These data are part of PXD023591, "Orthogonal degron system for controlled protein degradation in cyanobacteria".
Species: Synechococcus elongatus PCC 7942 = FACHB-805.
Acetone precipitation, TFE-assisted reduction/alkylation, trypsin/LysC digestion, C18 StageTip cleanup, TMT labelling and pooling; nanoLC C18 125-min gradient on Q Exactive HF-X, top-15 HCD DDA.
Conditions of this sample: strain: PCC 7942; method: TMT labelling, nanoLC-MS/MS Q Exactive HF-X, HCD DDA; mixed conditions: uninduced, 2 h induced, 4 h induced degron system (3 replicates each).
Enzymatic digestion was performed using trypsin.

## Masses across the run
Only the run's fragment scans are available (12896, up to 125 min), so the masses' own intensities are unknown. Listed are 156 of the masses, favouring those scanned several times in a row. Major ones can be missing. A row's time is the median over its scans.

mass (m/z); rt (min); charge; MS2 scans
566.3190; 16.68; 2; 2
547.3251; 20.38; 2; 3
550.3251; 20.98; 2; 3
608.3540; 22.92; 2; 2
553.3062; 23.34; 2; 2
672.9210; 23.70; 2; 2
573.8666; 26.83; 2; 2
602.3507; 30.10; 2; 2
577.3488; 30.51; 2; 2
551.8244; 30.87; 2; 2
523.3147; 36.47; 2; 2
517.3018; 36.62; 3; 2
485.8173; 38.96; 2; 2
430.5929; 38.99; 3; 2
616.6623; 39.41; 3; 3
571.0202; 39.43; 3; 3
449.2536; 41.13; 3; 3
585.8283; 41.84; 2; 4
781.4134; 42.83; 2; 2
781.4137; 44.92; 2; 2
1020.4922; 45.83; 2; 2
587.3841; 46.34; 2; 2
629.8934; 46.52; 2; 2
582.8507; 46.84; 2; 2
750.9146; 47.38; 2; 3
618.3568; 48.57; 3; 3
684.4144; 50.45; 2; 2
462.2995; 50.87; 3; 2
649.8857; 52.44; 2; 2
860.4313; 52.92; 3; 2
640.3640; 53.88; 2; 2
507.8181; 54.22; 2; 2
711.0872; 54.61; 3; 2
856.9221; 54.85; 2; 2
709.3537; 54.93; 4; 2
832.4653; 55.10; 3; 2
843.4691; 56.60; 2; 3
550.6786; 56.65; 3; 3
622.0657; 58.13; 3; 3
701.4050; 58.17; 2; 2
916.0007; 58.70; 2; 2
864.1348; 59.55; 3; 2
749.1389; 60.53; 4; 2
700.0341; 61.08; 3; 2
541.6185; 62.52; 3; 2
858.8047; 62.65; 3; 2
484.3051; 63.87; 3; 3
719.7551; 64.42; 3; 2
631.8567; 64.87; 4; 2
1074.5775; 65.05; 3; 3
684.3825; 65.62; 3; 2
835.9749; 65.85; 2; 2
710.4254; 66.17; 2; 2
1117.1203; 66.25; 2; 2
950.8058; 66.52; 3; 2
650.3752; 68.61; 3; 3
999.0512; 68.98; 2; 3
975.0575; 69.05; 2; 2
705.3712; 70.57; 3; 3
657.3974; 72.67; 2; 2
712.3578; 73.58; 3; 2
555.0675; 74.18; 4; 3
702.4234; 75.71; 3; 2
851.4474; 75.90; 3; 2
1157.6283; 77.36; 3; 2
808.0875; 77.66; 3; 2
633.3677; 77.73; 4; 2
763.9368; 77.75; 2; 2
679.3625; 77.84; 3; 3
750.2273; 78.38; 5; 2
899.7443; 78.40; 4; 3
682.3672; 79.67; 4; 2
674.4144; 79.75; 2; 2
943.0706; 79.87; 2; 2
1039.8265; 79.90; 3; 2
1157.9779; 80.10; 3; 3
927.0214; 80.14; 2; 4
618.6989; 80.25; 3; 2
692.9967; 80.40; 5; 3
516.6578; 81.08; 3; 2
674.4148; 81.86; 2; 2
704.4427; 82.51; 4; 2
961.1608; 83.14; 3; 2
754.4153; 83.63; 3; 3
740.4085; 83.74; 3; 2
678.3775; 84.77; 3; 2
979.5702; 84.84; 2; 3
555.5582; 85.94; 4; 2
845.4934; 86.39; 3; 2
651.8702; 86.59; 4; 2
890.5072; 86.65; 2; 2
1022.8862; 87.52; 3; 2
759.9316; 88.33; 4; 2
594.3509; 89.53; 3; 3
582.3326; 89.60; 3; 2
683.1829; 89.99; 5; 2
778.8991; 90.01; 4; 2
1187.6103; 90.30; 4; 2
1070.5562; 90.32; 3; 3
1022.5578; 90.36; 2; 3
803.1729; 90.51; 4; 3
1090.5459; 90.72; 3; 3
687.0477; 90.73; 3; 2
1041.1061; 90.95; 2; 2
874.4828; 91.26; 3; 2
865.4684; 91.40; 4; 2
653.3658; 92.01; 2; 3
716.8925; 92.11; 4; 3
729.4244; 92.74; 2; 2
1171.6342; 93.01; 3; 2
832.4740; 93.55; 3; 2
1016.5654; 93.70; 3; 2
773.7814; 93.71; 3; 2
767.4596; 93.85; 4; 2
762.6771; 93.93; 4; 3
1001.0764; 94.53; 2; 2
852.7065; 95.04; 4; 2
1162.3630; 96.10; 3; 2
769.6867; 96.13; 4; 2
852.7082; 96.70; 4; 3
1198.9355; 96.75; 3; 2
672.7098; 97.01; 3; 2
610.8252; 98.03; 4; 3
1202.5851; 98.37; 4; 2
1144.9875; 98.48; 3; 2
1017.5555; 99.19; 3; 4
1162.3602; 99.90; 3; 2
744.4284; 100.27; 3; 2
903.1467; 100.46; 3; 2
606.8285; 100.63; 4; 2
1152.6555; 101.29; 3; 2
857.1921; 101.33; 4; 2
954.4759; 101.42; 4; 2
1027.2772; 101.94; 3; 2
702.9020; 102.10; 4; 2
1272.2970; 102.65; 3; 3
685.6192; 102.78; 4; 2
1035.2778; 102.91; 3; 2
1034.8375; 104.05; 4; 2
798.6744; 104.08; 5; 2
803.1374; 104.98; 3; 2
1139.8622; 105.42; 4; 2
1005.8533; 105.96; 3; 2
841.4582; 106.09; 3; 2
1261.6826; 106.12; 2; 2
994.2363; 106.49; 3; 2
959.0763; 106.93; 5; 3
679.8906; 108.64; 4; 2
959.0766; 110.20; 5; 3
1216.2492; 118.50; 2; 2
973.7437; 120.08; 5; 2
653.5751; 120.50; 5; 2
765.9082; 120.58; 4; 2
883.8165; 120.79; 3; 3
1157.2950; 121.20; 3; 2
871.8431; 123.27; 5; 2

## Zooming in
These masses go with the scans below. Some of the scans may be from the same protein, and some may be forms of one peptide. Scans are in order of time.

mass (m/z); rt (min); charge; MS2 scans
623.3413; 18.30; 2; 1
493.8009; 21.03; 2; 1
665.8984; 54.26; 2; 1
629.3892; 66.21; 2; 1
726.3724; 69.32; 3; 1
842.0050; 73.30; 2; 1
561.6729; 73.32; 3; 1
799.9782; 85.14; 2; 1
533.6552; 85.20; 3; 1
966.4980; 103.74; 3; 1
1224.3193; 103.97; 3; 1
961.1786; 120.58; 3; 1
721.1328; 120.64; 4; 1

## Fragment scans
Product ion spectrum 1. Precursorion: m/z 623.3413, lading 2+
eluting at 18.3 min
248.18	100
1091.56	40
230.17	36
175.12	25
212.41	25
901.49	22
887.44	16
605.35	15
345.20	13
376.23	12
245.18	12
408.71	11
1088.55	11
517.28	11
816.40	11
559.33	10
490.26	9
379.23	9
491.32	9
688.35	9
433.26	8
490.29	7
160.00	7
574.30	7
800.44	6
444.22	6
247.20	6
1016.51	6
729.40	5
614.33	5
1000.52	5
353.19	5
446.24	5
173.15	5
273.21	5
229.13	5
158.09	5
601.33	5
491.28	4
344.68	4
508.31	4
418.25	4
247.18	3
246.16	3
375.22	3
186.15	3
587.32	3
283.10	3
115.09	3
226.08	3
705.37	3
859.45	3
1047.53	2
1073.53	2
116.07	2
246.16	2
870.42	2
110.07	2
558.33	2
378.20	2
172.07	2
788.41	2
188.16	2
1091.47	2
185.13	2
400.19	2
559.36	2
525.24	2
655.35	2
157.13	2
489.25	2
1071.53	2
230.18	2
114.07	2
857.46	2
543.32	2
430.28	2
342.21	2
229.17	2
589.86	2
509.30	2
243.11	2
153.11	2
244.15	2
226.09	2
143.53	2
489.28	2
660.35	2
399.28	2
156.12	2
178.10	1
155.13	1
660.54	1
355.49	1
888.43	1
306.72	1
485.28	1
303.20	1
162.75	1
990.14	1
ID: (tmt)-DTAGNQAIAR
Conf.: 99%
Protein: Fimbrial assembly protein PilC-like (Synpcc7942_2069, Q31LH0)
Annotation:
- 175.12: y1
- 246.16: y2
- 430.28: y4
- 558.33: y5
- 729.40: y7
- 800.44: y8
- 901.49: y9
- 345.20: b1
- 446.24: b2
- 517.28: b3
- 574.30: b4
- 688.35: b5
- 816.40: b6
- 887.44: b7
- 1000.52: b8
- 158.09: y1-17
- 229.13: y2-17
- 342.21: y3-17
- 655.35: y6-17
- 870.42: b7-17
- 418.25: a2
- 489.28: a3
- 660.35: a5
- 788.41: a6
- 859.45: a7
- 614.33: prec-18^2
- 243.11: internal AGN
- 230.17: cleaved tag

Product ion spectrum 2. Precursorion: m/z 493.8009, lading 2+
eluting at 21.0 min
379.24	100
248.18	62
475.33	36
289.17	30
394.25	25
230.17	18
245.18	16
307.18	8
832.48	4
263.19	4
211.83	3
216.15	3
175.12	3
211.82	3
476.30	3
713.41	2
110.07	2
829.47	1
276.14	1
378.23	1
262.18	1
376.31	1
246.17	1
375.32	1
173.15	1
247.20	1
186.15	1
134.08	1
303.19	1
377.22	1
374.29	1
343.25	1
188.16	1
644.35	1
ID: (tmt)-IQAGNVR
Conf.: 90%
Protein: Fimbrial assembly protein PilC-like (Synpcc7942_2069, Q31LH0)
Annotation:
- 175.12: y1
- 644.35: y6
- 343.25: b1
- 713.41: b5
- 230.17: cleaved tag

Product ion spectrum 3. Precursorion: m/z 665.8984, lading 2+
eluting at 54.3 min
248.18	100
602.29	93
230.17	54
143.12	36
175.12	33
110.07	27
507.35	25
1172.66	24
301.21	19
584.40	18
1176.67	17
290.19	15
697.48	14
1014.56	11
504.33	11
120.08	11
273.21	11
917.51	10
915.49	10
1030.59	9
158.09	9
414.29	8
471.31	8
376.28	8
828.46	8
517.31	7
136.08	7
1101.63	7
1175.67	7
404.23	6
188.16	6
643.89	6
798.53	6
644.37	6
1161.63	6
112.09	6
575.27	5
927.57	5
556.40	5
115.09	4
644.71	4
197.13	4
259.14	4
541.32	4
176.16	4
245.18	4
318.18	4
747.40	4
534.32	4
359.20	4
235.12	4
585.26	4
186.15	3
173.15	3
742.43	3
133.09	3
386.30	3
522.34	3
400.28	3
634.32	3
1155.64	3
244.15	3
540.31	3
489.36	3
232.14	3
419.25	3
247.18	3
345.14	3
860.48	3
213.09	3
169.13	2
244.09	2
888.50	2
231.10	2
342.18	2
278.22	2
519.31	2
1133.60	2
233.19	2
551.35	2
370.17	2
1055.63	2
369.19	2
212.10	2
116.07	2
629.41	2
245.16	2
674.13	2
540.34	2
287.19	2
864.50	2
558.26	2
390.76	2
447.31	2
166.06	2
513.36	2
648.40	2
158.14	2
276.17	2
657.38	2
ID: (tmt)-ALGLLTEQTR
Conf.: 99%
Protein: Fimbrial assembly protein PilC-like (Synpcc7942_2069, Q31LH0)
Annotation:
- 175.12: y1
- 276.17: y2
- 404.23: y3
- 634.32: y5
- 747.40: y6
- 860.48: y7
- 917.51: y8
- 1030.59: y9
- 301.21: b1
- 414.29: b2
- 471.31: b3
- 584.40: b4
- 697.48: b5
- 798.53: b6
- 927.57: b7
- 1055.63: b8
- 158.09: y1-17
- 259.14: y2-17
- 273.21: a1
- 386.30: a2
- 556.40: a4
- 657.38: prec-17^2
- 112.09: imm(R-17)
- 230.17: cleaved tag

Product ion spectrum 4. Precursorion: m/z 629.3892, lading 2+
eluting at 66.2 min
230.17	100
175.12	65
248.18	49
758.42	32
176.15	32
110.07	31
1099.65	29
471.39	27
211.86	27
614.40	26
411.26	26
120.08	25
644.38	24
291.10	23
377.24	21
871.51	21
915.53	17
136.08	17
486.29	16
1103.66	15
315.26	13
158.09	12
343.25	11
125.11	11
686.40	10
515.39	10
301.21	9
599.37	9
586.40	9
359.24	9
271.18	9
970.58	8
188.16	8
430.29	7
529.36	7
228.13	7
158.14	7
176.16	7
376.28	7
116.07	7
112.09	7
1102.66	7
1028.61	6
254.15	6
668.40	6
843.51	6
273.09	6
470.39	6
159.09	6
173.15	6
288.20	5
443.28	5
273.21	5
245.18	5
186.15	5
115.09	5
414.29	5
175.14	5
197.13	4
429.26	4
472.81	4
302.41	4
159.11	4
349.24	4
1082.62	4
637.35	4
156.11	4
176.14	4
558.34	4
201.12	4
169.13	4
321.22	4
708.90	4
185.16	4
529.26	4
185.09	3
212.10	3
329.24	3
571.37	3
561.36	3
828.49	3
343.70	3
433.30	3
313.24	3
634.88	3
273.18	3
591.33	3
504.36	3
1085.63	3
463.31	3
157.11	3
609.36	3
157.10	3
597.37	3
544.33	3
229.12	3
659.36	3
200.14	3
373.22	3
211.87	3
ID: (tmt)-LSVDNLVLR
Conf.: 99%
Protein: Fimbrial assembly protein PilC-like (Synpcc7942_2069, Q31LH0)
Annotation:
- 175.12: y1
- 288.20: y2
- 614.40: y5
- 828.49: y7
- 915.53: y8
- 343.25: b1
- 430.29: b2
- 529.36: b3
- 644.38: b4
- 758.42: b5
- 871.51: b6
- 970.58: b7
- 157.11: y1-18
- 158.09: y1-17
- 271.18: y2-17
- 597.37: y5-17
- 315.26: a1
- 843.51: a6
- 112.09: imm(R-17)
- 230.17: cleaved tag
Probably co-isolated: (tmt)-AQGLSVGGSLVEEDK(tmt)LDLAR [z=4] - y3 359.24, b2 429.26, b3 486.29, b4 599.37, b5 686.40

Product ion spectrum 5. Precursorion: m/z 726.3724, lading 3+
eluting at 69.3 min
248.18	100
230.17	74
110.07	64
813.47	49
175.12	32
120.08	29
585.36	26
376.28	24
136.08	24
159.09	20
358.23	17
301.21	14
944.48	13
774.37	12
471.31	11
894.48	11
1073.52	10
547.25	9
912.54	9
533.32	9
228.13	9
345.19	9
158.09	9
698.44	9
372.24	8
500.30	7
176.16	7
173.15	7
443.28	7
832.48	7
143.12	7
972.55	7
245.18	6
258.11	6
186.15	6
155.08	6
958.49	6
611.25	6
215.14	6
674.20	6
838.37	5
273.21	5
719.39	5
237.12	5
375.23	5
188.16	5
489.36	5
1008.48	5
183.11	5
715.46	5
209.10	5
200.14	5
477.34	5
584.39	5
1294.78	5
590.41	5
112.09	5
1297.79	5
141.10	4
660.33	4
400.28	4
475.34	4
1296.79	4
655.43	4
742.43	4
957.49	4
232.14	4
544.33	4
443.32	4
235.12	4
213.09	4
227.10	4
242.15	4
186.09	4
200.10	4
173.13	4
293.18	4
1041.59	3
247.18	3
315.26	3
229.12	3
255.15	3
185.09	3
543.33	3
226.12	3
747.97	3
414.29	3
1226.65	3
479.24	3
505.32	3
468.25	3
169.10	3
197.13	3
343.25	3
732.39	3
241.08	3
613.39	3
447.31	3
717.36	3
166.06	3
ID: (tmt)-QINIDVQEGLNLSDSM(ox)R
Conf.: 99%
Protein: Fimbrial assembly protein PilC-like (Synpcc7942_2069, Q31LH0)
Annotation:
- 175.12: y1
- 611.25: y5
- 838.37: y7
- 1008.48: y9
- 358.23: b1
- 471.31: b2
- 585.36: b3
- 698.44: b4
- 813.47: b5
- 912.54: b6
- 1226.65: b9
- 158.09: y1-17
- 345.19: y3-64
- 547.25: y5-64
- 660.33: y6-64
- 774.37: y7-64
- 944.48: y9-64
- 1073.52: y10-64
- 443.32: a2
- 112.09: imm(R-17)
- 230.17: cleaved tag

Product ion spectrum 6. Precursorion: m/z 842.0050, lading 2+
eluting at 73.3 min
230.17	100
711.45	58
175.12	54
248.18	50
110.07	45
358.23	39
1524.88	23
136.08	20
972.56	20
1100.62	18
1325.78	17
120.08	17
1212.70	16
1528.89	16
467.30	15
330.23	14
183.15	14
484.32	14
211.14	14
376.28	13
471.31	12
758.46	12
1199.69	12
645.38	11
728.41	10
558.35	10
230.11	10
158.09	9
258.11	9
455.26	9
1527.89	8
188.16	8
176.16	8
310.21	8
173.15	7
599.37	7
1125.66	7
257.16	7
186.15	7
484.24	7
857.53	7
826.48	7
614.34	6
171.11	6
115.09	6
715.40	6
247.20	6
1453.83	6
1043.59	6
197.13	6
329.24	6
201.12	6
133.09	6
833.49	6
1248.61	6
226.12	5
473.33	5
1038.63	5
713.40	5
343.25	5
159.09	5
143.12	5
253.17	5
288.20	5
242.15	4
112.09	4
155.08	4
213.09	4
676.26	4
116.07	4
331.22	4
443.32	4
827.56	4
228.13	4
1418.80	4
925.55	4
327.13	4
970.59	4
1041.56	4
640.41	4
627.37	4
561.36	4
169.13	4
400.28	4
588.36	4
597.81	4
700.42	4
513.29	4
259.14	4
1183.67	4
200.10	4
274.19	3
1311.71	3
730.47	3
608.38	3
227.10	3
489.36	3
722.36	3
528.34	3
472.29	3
ID: (tmt)-QLSSLVDAGVPIVR
Conf.: 99%
Protein: Fimbrial assembly protein PilC-like (Synpcc7942_2069, Q31LH0)
Annotation:
- 175.12: y1
- 274.19: y2
- 484.32: y4
- 640.41: y6
- 711.45: y7
- 826.48: y8
- 925.55: y9
- 1038.63: y10
- 1125.66: y11
- 1212.70: y12
- 1325.78: y13
- 358.23: b1
- 471.31: b2
- 558.35: b3
- 645.38: b4
- 758.46: b5
- 857.53: b6
- 972.56: b7
- 1043.59: b8
- 1100.62: b9
- 1199.69: b10
- 158.09: y1-17
- 257.16: y2-17
- 467.30: y4-17
- 627.37: b4-18
- 330.23: a1
- 443.32: a2
- 730.47: a5
- 833.49: prec-17^2
- 228.13: internal AGV
- 310.21: internal VPI
- 112.09: imm(R-17)
- 230.17: cleaved tag

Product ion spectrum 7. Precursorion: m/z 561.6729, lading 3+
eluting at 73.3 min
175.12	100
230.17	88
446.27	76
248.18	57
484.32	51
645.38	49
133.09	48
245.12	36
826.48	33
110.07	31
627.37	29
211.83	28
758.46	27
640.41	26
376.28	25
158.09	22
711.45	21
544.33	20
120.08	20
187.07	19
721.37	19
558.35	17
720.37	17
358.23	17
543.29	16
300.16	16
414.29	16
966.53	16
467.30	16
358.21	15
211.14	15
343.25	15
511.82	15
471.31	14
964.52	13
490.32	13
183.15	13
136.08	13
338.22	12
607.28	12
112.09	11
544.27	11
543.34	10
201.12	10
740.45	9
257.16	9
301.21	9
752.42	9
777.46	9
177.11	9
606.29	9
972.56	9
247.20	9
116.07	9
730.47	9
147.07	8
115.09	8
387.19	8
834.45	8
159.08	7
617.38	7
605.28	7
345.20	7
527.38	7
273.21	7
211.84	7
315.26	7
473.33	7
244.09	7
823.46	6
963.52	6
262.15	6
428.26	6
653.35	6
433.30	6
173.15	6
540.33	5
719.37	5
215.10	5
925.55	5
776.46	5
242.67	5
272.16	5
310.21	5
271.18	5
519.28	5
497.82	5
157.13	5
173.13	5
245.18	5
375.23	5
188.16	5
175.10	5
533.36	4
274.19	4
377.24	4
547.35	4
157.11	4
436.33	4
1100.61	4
The same neutral mass as scan 6, in a different charge state and at about the same time. Shared peaks include scan 6's b9, y1, y2, y4, y6, y7, y8 and y9.
ID: (tmt)-QLSSLVDAGVPIVR
Conf.: 99%
Protein: Fimbrial assembly protein PilC-like (Synpcc7942_2069, Q31LH0)
Annotation:
- 175.12: y1
- 274.19: y2
- 484.32: y4
- 242.67: y4^2
- 640.41: y6
- 711.45: y7
- 826.48: y8
- 925.55: y9
- 358.23: b1
- 471.31: b2
- 558.35: b3
- 645.38: b4
- 758.46: b5
- 972.56: b7
- 1100.61: b9
- 157.11: y1-18
- 158.09: y1-17
- 257.16: y2-17
- 467.30: y4-17
- 540.33: b3-18
- 627.37: b4-18
- 740.45: b5-18
- 617.38: a4
- 730.47: a5
- 244.09: internal DAG
- 310.21: internal VPI
- 112.09: imm(R-17)
- 230.17: cleaved tag

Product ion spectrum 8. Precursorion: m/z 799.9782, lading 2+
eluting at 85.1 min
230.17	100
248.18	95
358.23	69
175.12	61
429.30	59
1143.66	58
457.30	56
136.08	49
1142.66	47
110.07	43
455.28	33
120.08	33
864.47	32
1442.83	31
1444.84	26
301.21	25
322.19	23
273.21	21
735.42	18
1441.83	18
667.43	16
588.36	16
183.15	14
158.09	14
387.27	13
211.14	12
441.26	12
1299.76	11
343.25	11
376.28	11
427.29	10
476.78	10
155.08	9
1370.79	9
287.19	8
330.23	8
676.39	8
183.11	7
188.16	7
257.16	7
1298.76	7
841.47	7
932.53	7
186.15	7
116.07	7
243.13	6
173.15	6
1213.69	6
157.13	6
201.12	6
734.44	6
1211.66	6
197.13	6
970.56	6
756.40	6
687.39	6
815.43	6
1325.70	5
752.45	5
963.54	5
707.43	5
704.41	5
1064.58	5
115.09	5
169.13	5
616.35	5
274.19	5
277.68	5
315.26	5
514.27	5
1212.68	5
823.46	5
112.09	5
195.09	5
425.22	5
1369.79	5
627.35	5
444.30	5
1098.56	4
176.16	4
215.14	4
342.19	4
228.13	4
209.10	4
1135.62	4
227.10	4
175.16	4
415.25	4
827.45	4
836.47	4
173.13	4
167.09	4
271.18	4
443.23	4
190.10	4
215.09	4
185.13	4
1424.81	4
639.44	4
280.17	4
ID: (tmt)-AGVPIMTALEIVR
Conf.: 99%
Protein: Fimbrial assembly protein PilC-like (Synpcc7942_2069, Q31LH0)
Annotation:
- 175.12: y1
- 274.19: y2
- 387.27: y3
- 932.53: y8
- 1142.66: y10
- 1298.76: y12
- 301.21: b1
- 358.23: b2
- 457.30: b3
- 667.43: b5
- 970.56: b8
- 1212.68: b10
- 158.09: y1-17
- 257.16: y2-17
- 273.21: a1
- 330.23: a2
- 429.30: a3
- 639.44: a5
- 342.19: internal PIM
- 443.23: internal PIMT
- 514.27: internal PIMTA
- 627.35: internal PIMTAL
- 112.09: imm(R-17)
- 230.17: cleaved tag
- 1143.66: y10 M+1
- 1213.69: b10 M+1

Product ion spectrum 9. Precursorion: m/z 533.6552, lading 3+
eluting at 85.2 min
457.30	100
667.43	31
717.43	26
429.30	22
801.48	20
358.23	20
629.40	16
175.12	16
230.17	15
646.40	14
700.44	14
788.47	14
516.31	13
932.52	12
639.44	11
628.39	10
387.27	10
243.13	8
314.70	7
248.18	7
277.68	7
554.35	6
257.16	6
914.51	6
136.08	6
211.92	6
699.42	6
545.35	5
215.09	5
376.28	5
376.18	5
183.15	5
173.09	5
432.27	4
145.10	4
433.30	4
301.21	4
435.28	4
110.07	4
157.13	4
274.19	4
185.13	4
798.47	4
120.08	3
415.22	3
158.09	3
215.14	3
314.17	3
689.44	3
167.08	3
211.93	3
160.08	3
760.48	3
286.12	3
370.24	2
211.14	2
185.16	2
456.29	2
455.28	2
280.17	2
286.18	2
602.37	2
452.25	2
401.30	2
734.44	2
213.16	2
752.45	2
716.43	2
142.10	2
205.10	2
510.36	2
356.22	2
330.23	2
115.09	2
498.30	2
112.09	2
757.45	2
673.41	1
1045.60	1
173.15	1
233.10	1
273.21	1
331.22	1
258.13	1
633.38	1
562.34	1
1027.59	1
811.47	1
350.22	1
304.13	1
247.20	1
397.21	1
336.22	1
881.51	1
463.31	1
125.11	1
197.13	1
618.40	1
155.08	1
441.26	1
Same neutral mass as scan 8, in a different charge state and at about the same time. Recurring here: scan 8's b1, b2, b3, b5, y1, y2, y3 and y8.
ID: (tmt)-AGVPIMTALEIVR
Conf.: 99%
Protein: Fimbrial assembly protein PilC-like (Synpcc7942_2069, Q31LH0)
Annotation:
- 175.12: y1
- 274.19: y2
- 387.27: y3
- 516.31: y4
- 629.40: y5
- 700.44: y6
- 801.48: y7
- 932.52: y8
- 1045.60: y9
- 301.21: b1
- 358.23: b2
- 457.30: b3
- 554.35: b4
- 667.43: b5
- 798.47: b6
- 158.09: y1-17
- 257.16: y2-17
- 370.24: y3-17
- 498.30: y4-18
- 914.51: y8-18
- 1027.59: y9-18
- 881.51: b7-18
- 273.21: a1
- 330.23: a2
- 429.30: a3
- 639.44: a5
- 145.10: internal TA-28
- 155.08: internal TA-18
- 157.13: internal AL-28
- 173.09: internal TA
- 183.15: internal PI-28
- 185.13: internal AL
- 185.16: internal IV-28
- 197.13: internal VP
- 205.10: internal MT-28
- 211.14: internal PI
- 213.16: internal IV
- 215.09: internal MT-18
- 215.14: internal LE-28
- 233.10: internal MT
- 243.13: internal LE
- 286.12: internal MTA-18
- 286.18: internal TAL
- 304.13: internal MTA
- 314.17: internal ALE
- 356.22: internal LEI
- 415.22: internal TALE
- 112.09: imm(R-17)
- 230.17: cleaved tag

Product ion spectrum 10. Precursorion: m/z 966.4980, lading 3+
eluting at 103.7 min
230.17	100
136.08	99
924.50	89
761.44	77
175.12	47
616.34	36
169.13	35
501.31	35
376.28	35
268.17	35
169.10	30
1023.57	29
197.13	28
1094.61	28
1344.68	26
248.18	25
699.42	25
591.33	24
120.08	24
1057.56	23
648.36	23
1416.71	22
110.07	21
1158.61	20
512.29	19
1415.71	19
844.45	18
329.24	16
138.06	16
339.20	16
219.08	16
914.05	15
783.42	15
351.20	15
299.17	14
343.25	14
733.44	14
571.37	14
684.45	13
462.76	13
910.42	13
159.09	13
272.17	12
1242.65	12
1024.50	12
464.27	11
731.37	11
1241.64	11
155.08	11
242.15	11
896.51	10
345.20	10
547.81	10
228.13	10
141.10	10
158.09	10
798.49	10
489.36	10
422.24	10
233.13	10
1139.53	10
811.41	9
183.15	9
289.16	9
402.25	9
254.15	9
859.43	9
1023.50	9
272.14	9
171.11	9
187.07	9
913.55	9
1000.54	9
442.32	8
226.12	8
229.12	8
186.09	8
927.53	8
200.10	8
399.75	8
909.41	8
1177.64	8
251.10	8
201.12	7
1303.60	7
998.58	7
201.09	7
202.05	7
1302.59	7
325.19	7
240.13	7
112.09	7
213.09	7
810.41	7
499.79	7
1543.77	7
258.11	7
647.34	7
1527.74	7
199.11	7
ID: (tmt)-VFDGLYVAM(ox)IQAGETGGVLDDVLNR
Conf.: 99%
Protein: Fimbrial assembly protein PilC-like (Synpcc7942_2069, Q31LH0)
Annotation:
- 175.12: y1
- 289.16: y2
- 402.25: y3
- 501.31: y4
- 616.34: y5
- 731.37: y6
- 844.45: y7
- 1000.54: y9
- 1057.56: y10
- 1158.61: y11
- 1344.68: y13
- 1415.71: y14
- 1543.77: y15
- 329.24: b1
- 591.33: b3
- 648.36: b4
- 761.44: b5
- 924.50: b6
- 1023.57: b7
- 1094.61: b8
- 1241.64: b9
- 158.09: y1-17
- 272.14: y2-17
- 1177.64: b9-64
- 733.44: a5
- 896.51: a6
- 171.11: internal GL
- 187.07: internal GE
- 200.10: internal QA
- 201.12: internal LD-28
- 219.08: internal AM(ox)
- 228.13: internal LN
- 229.12: internal LD
- 242.15: internal IQ
- 258.11: internal AGE
- 112.09: imm(R-17)
- 120.08: imm(F)
- 136.08: imm(Y)
- 230.17: cleaved tag
- 1242.65: b9 M+1
- 1416.71: y14 M+1

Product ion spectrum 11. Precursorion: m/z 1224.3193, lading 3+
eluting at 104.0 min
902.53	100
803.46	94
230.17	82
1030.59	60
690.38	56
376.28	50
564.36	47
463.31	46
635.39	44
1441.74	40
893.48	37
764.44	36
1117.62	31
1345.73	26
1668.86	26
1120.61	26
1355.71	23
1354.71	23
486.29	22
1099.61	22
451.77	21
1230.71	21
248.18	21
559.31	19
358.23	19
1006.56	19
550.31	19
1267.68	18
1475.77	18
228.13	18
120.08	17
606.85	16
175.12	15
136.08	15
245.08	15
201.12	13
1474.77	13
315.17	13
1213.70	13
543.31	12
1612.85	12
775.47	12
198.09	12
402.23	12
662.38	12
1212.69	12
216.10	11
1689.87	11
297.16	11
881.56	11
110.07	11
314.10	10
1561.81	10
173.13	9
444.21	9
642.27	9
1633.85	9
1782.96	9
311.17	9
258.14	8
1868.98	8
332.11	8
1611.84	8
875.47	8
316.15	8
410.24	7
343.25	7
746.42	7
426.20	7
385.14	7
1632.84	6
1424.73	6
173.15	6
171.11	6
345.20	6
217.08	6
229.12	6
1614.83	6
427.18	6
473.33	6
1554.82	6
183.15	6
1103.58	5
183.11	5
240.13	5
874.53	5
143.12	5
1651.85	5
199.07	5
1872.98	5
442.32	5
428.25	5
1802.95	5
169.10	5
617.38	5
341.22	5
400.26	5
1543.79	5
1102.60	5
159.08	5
ID: (tmt)-QQGFLVQSIDESAGLSLGGLSSFNLEEATSK(tmt)
Conf.: 99%
Protein: Fimbrial assembly protein PilC-like (Synpcc7942_2069, Q31LH0)
Annotation:
- 376.28: y1
- 463.31: y2
- 564.36: y3
- 635.39: y4
- 764.44: y5
- 893.48: y6
- 1006.56: y7
- 1120.61: y8
- 1267.68: y9
- 1354.71: y10
- 1441.74: y11
- 1554.82: y12
- 1611.84: y13
- 1668.86: y14
- 1868.98: y16
- 358.23: b1
- 486.29: b2
- 543.31: b3
- 690.38: b4
- 803.46: b5
- 902.53: b6
- 1030.59: b7
- 1117.62: b8
- 1230.71: b9
- 1345.73: b10
- 1474.77: b11
- 1561.81: b12
- 1632.84: b13
- 1689.87: b14
- 1802.95: b15
- 617.38: y4-18
- 746.42: y5-18
- 875.47: y6-18
- 1102.60: y8-18
- 1103.58: y8-17
- 1651.85: y14-17
- 1099.61: b8-18
- 1212.69: b9-18
- 1543.79: b12-18
- 1614.83: b13-18
- 662.38: a4
- 775.47: a5
- 874.53: a6
- 143.12: internal GL-28
- 159.08: internal SA
- 171.11: internal GL
- 173.13: internal SI-28
- 183.11: internal SI-18
- 198.09: internal QS-18
- 199.07: internal ES-18
- 201.12: internal SI
- 216.10: internal QS
- 217.08: internal ES
- 228.13: internal VQ
- 229.12: internal ID
- 240.13: internal GLS-18
- 245.08: internal DE
- 258.14: internal GLS
- 297.16: internal VQS-18
- 314.10: internal DES-18
- 315.17: internal VQS
- 316.15: internal SID
- 332.11: internal DES
- 341.22: internal LVQ
- 428.25: internal LVQS
- 444.21: internal QSID
- 120.08: imm(F)
- 230.17: cleaved tag
- 1213.70: b9-18 M+1
- 1355.71: y10 M+1
- 1475.77: b11 M+1
- 1612.85: y13 M+1
- 1633.85: b13 M+1

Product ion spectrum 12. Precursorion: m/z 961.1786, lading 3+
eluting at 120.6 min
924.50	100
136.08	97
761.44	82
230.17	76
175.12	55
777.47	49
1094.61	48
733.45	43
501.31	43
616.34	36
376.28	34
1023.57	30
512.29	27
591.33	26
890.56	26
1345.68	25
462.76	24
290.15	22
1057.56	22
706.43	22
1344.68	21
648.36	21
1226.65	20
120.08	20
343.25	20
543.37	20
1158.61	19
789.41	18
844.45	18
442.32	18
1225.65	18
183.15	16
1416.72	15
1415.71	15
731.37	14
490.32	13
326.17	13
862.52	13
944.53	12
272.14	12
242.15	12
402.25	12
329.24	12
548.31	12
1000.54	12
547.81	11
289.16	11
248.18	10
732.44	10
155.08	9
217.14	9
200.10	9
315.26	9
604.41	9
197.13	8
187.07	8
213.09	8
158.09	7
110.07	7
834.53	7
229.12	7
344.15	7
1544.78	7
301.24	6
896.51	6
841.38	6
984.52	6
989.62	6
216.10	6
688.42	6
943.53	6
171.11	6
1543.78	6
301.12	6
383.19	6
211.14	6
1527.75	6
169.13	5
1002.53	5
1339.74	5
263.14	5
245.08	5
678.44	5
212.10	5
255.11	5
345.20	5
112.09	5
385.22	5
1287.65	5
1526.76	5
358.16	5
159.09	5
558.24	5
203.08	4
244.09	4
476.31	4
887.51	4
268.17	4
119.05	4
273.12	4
Against scan 10, this peptide measures about 15.96 Da lighter. Shared peaks include that scan's y6, y7, y9, y10, y11, y13, y14 and y15.
ID: (tmt)-VFDGLYVAMIQAGETGGVLDDVLNR
Conf.: 90%
Protein: Fimbrial assembly protein PilC-like (Synpcc7942_2069, Q31LH0)
Annotation:
- 175.12: y1
- 289.16: y2
- 402.25: y3
- 501.31: y4
- 616.34: y5
- 731.37: y6
- 844.45: y7
- 943.53: y8
- 1000.54: y9
- 1057.56: y10
- 1158.61: y11
- 1287.65: y12
- 1344.68: y13
- 1415.71: y14
- 1543.78: y15
- 329.24: b1
- 476.31: b2
- 591.33: b3
- 648.36: b4
- 761.44: b5
- 924.50: b6
- 1023.57: b7
- 1094.61: b8
- 1225.65: b9
- 158.09: y1-17
- 272.14: y2-17
- 385.22: y3-17
- 1526.76: y15-17
- 301.24: a1
- 733.45: a5
- 896.51: a6
- 171.11: internal GL
- 187.07: internal GE
- 200.10: internal QA
- 203.08: internal AM
- 216.10: internal TGG
- 229.12: internal LD
- 242.15: internal IQ
- 263.14: internal YV
- 344.15: internal LDD
- 112.09: imm(R-17)
- 120.08: imm(F)
- 136.08: imm(Y)
- 230.17: cleaved tag
- 1226.65: b9 M+1
- 1345.68: y13 M+1
- 1416.72: y14 M+1
- 1544.78: y15 M+1

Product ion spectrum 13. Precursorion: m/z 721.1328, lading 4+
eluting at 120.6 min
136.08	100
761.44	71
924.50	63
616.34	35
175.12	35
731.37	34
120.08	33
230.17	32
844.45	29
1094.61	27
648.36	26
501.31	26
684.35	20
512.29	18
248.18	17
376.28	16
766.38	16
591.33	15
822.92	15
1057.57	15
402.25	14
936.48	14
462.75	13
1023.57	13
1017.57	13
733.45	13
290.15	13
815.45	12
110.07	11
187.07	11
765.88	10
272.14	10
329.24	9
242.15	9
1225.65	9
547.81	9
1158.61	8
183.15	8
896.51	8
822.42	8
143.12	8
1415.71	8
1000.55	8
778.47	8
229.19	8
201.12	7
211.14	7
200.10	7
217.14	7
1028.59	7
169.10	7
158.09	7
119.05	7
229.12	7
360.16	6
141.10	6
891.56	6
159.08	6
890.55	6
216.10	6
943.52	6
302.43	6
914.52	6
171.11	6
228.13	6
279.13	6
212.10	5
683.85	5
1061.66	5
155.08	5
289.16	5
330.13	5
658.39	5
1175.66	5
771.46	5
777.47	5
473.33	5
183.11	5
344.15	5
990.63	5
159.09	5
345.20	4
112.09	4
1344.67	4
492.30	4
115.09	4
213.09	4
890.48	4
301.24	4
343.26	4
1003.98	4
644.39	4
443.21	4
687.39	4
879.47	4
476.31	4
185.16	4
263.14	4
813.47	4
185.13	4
Same neutral mass as scan 12, in a different charge state and at about the same time. Shared peaks include scan 12's y6, y7, y8, y9, y10, y11, y13 and y14.
ID: (tmt)-VFDGLYVAMIQAGETGGVLDDVLNR
Conf.: 99%
Protein: Fimbrial assembly protein PilC-like (Synpcc7942_2069, Q31LH0)
Annotation:
- 175.12: y1
- 289.16: y2
- 402.25: y3
- 501.31: y4
- 616.34: y5
- 731.37: y6
- 844.45: y7
- 943.52: y8
- 1000.55: y9
- 1057.57: y10
- 1158.61: y11
- 1344.67: y13
- 1415.71: y14
- 329.24: b1
- 476.31: b2
- 591.33: b3
- 648.36: b4
- 761.44: b5
- 924.50: b6
- 1023.57: b7
- 1094.61: b8
- 1225.65: b9
- 158.09: y1-17
- 272.14: y2-17
- 301.24: a1
- 733.45: a5
- 896.51: a6
- 143.12: internal GL-28
- 159.08: internal TG
- 171.11: internal GL
- 187.07: internal GE
- 200.10: internal QA
- 201.12: internal LD-28
- 216.10: internal TGG
- 228.13: internal LN
- 229.12: internal LD
- 242.15: internal IQ
- 263.14: internal YV
- 330.13: internal DDV
- 344.15: internal LDD
- 443.21: internal VLDD
- 112.09: imm(R-17)
- 120.08: imm(F)
- 136.08: imm(Y)
- 230.17: cleaved tag

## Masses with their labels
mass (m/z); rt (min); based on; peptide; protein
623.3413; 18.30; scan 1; (tmt)-DTAGNQAIAR; Fimbrial assembly protein PilC-like (Q31LH0)
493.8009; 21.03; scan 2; (tmt)-IQAGNVR; Fimbrial assembly protein PilC-like (Q31LH0)
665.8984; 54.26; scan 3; (tmt)-ALGLLTEQTR; Fimbrial assembly protein PilC-like (Q31LH0)
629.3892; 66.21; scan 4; (tmt)-LSVDNLVLR; Fimbrial assembly protein PilC-like (Q31LH0)
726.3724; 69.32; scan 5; (tmt)-QINIDVQEGLNLSDSM(ox)R; Fimbrial assembly protein PilC-like (Q31LH0)
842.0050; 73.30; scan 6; (tmt)-QLSSLVDAGVPIVR; Fimbrial assembly protein PilC-like (Q31LH0)
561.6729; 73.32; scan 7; (tmt)-QLSSLVDAGVPIVR; Fimbrial assembly protein PilC-like (Q31LH0)
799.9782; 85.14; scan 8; (tmt)-AGVPIMTALEIVR; Fimbrial assembly protein PilC-like (Q31LH0)
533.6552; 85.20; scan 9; (tmt)-AGVPIMTALEIVR; Fimbrial assembly protein PilC-like (Q31LH0)
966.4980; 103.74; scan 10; (tmt)-VFDGLYVAM(ox)IQAGETGGVLDDVLNR; Fimbrial assembly protein PilC-like (Q31LH0)
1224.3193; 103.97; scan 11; (tmt)-QQGFLVQSIDESAGLSLGGLSSFNLEEATSK(tmt); Fimbrial assembly protein PilC-like (Q31LH0)
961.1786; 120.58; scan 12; (tmt)-VFDGLYVAMIQAGETGGVLDDVLNR; Fimbrial assembly protein PilC-like (Q31LH0)
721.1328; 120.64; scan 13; (tmt)-VFDGLYVAMIQAGETGGVLDDVLNR; Fimbrial assembly protein PilC-like (Q31LH0)

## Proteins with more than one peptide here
- Scans 1, 2, 3, 4, 5, 6, 7, 8, 9, 10, 11, 12 and 13: 9 peptides of Fimbrial assembly protein PilC-like (Synpcc7942_2069, Q31LH0). These scans cover residues 20-26, 34-64, 76-99, 109-125, 130-154, 254-262 and 288-310 of its 410 residues.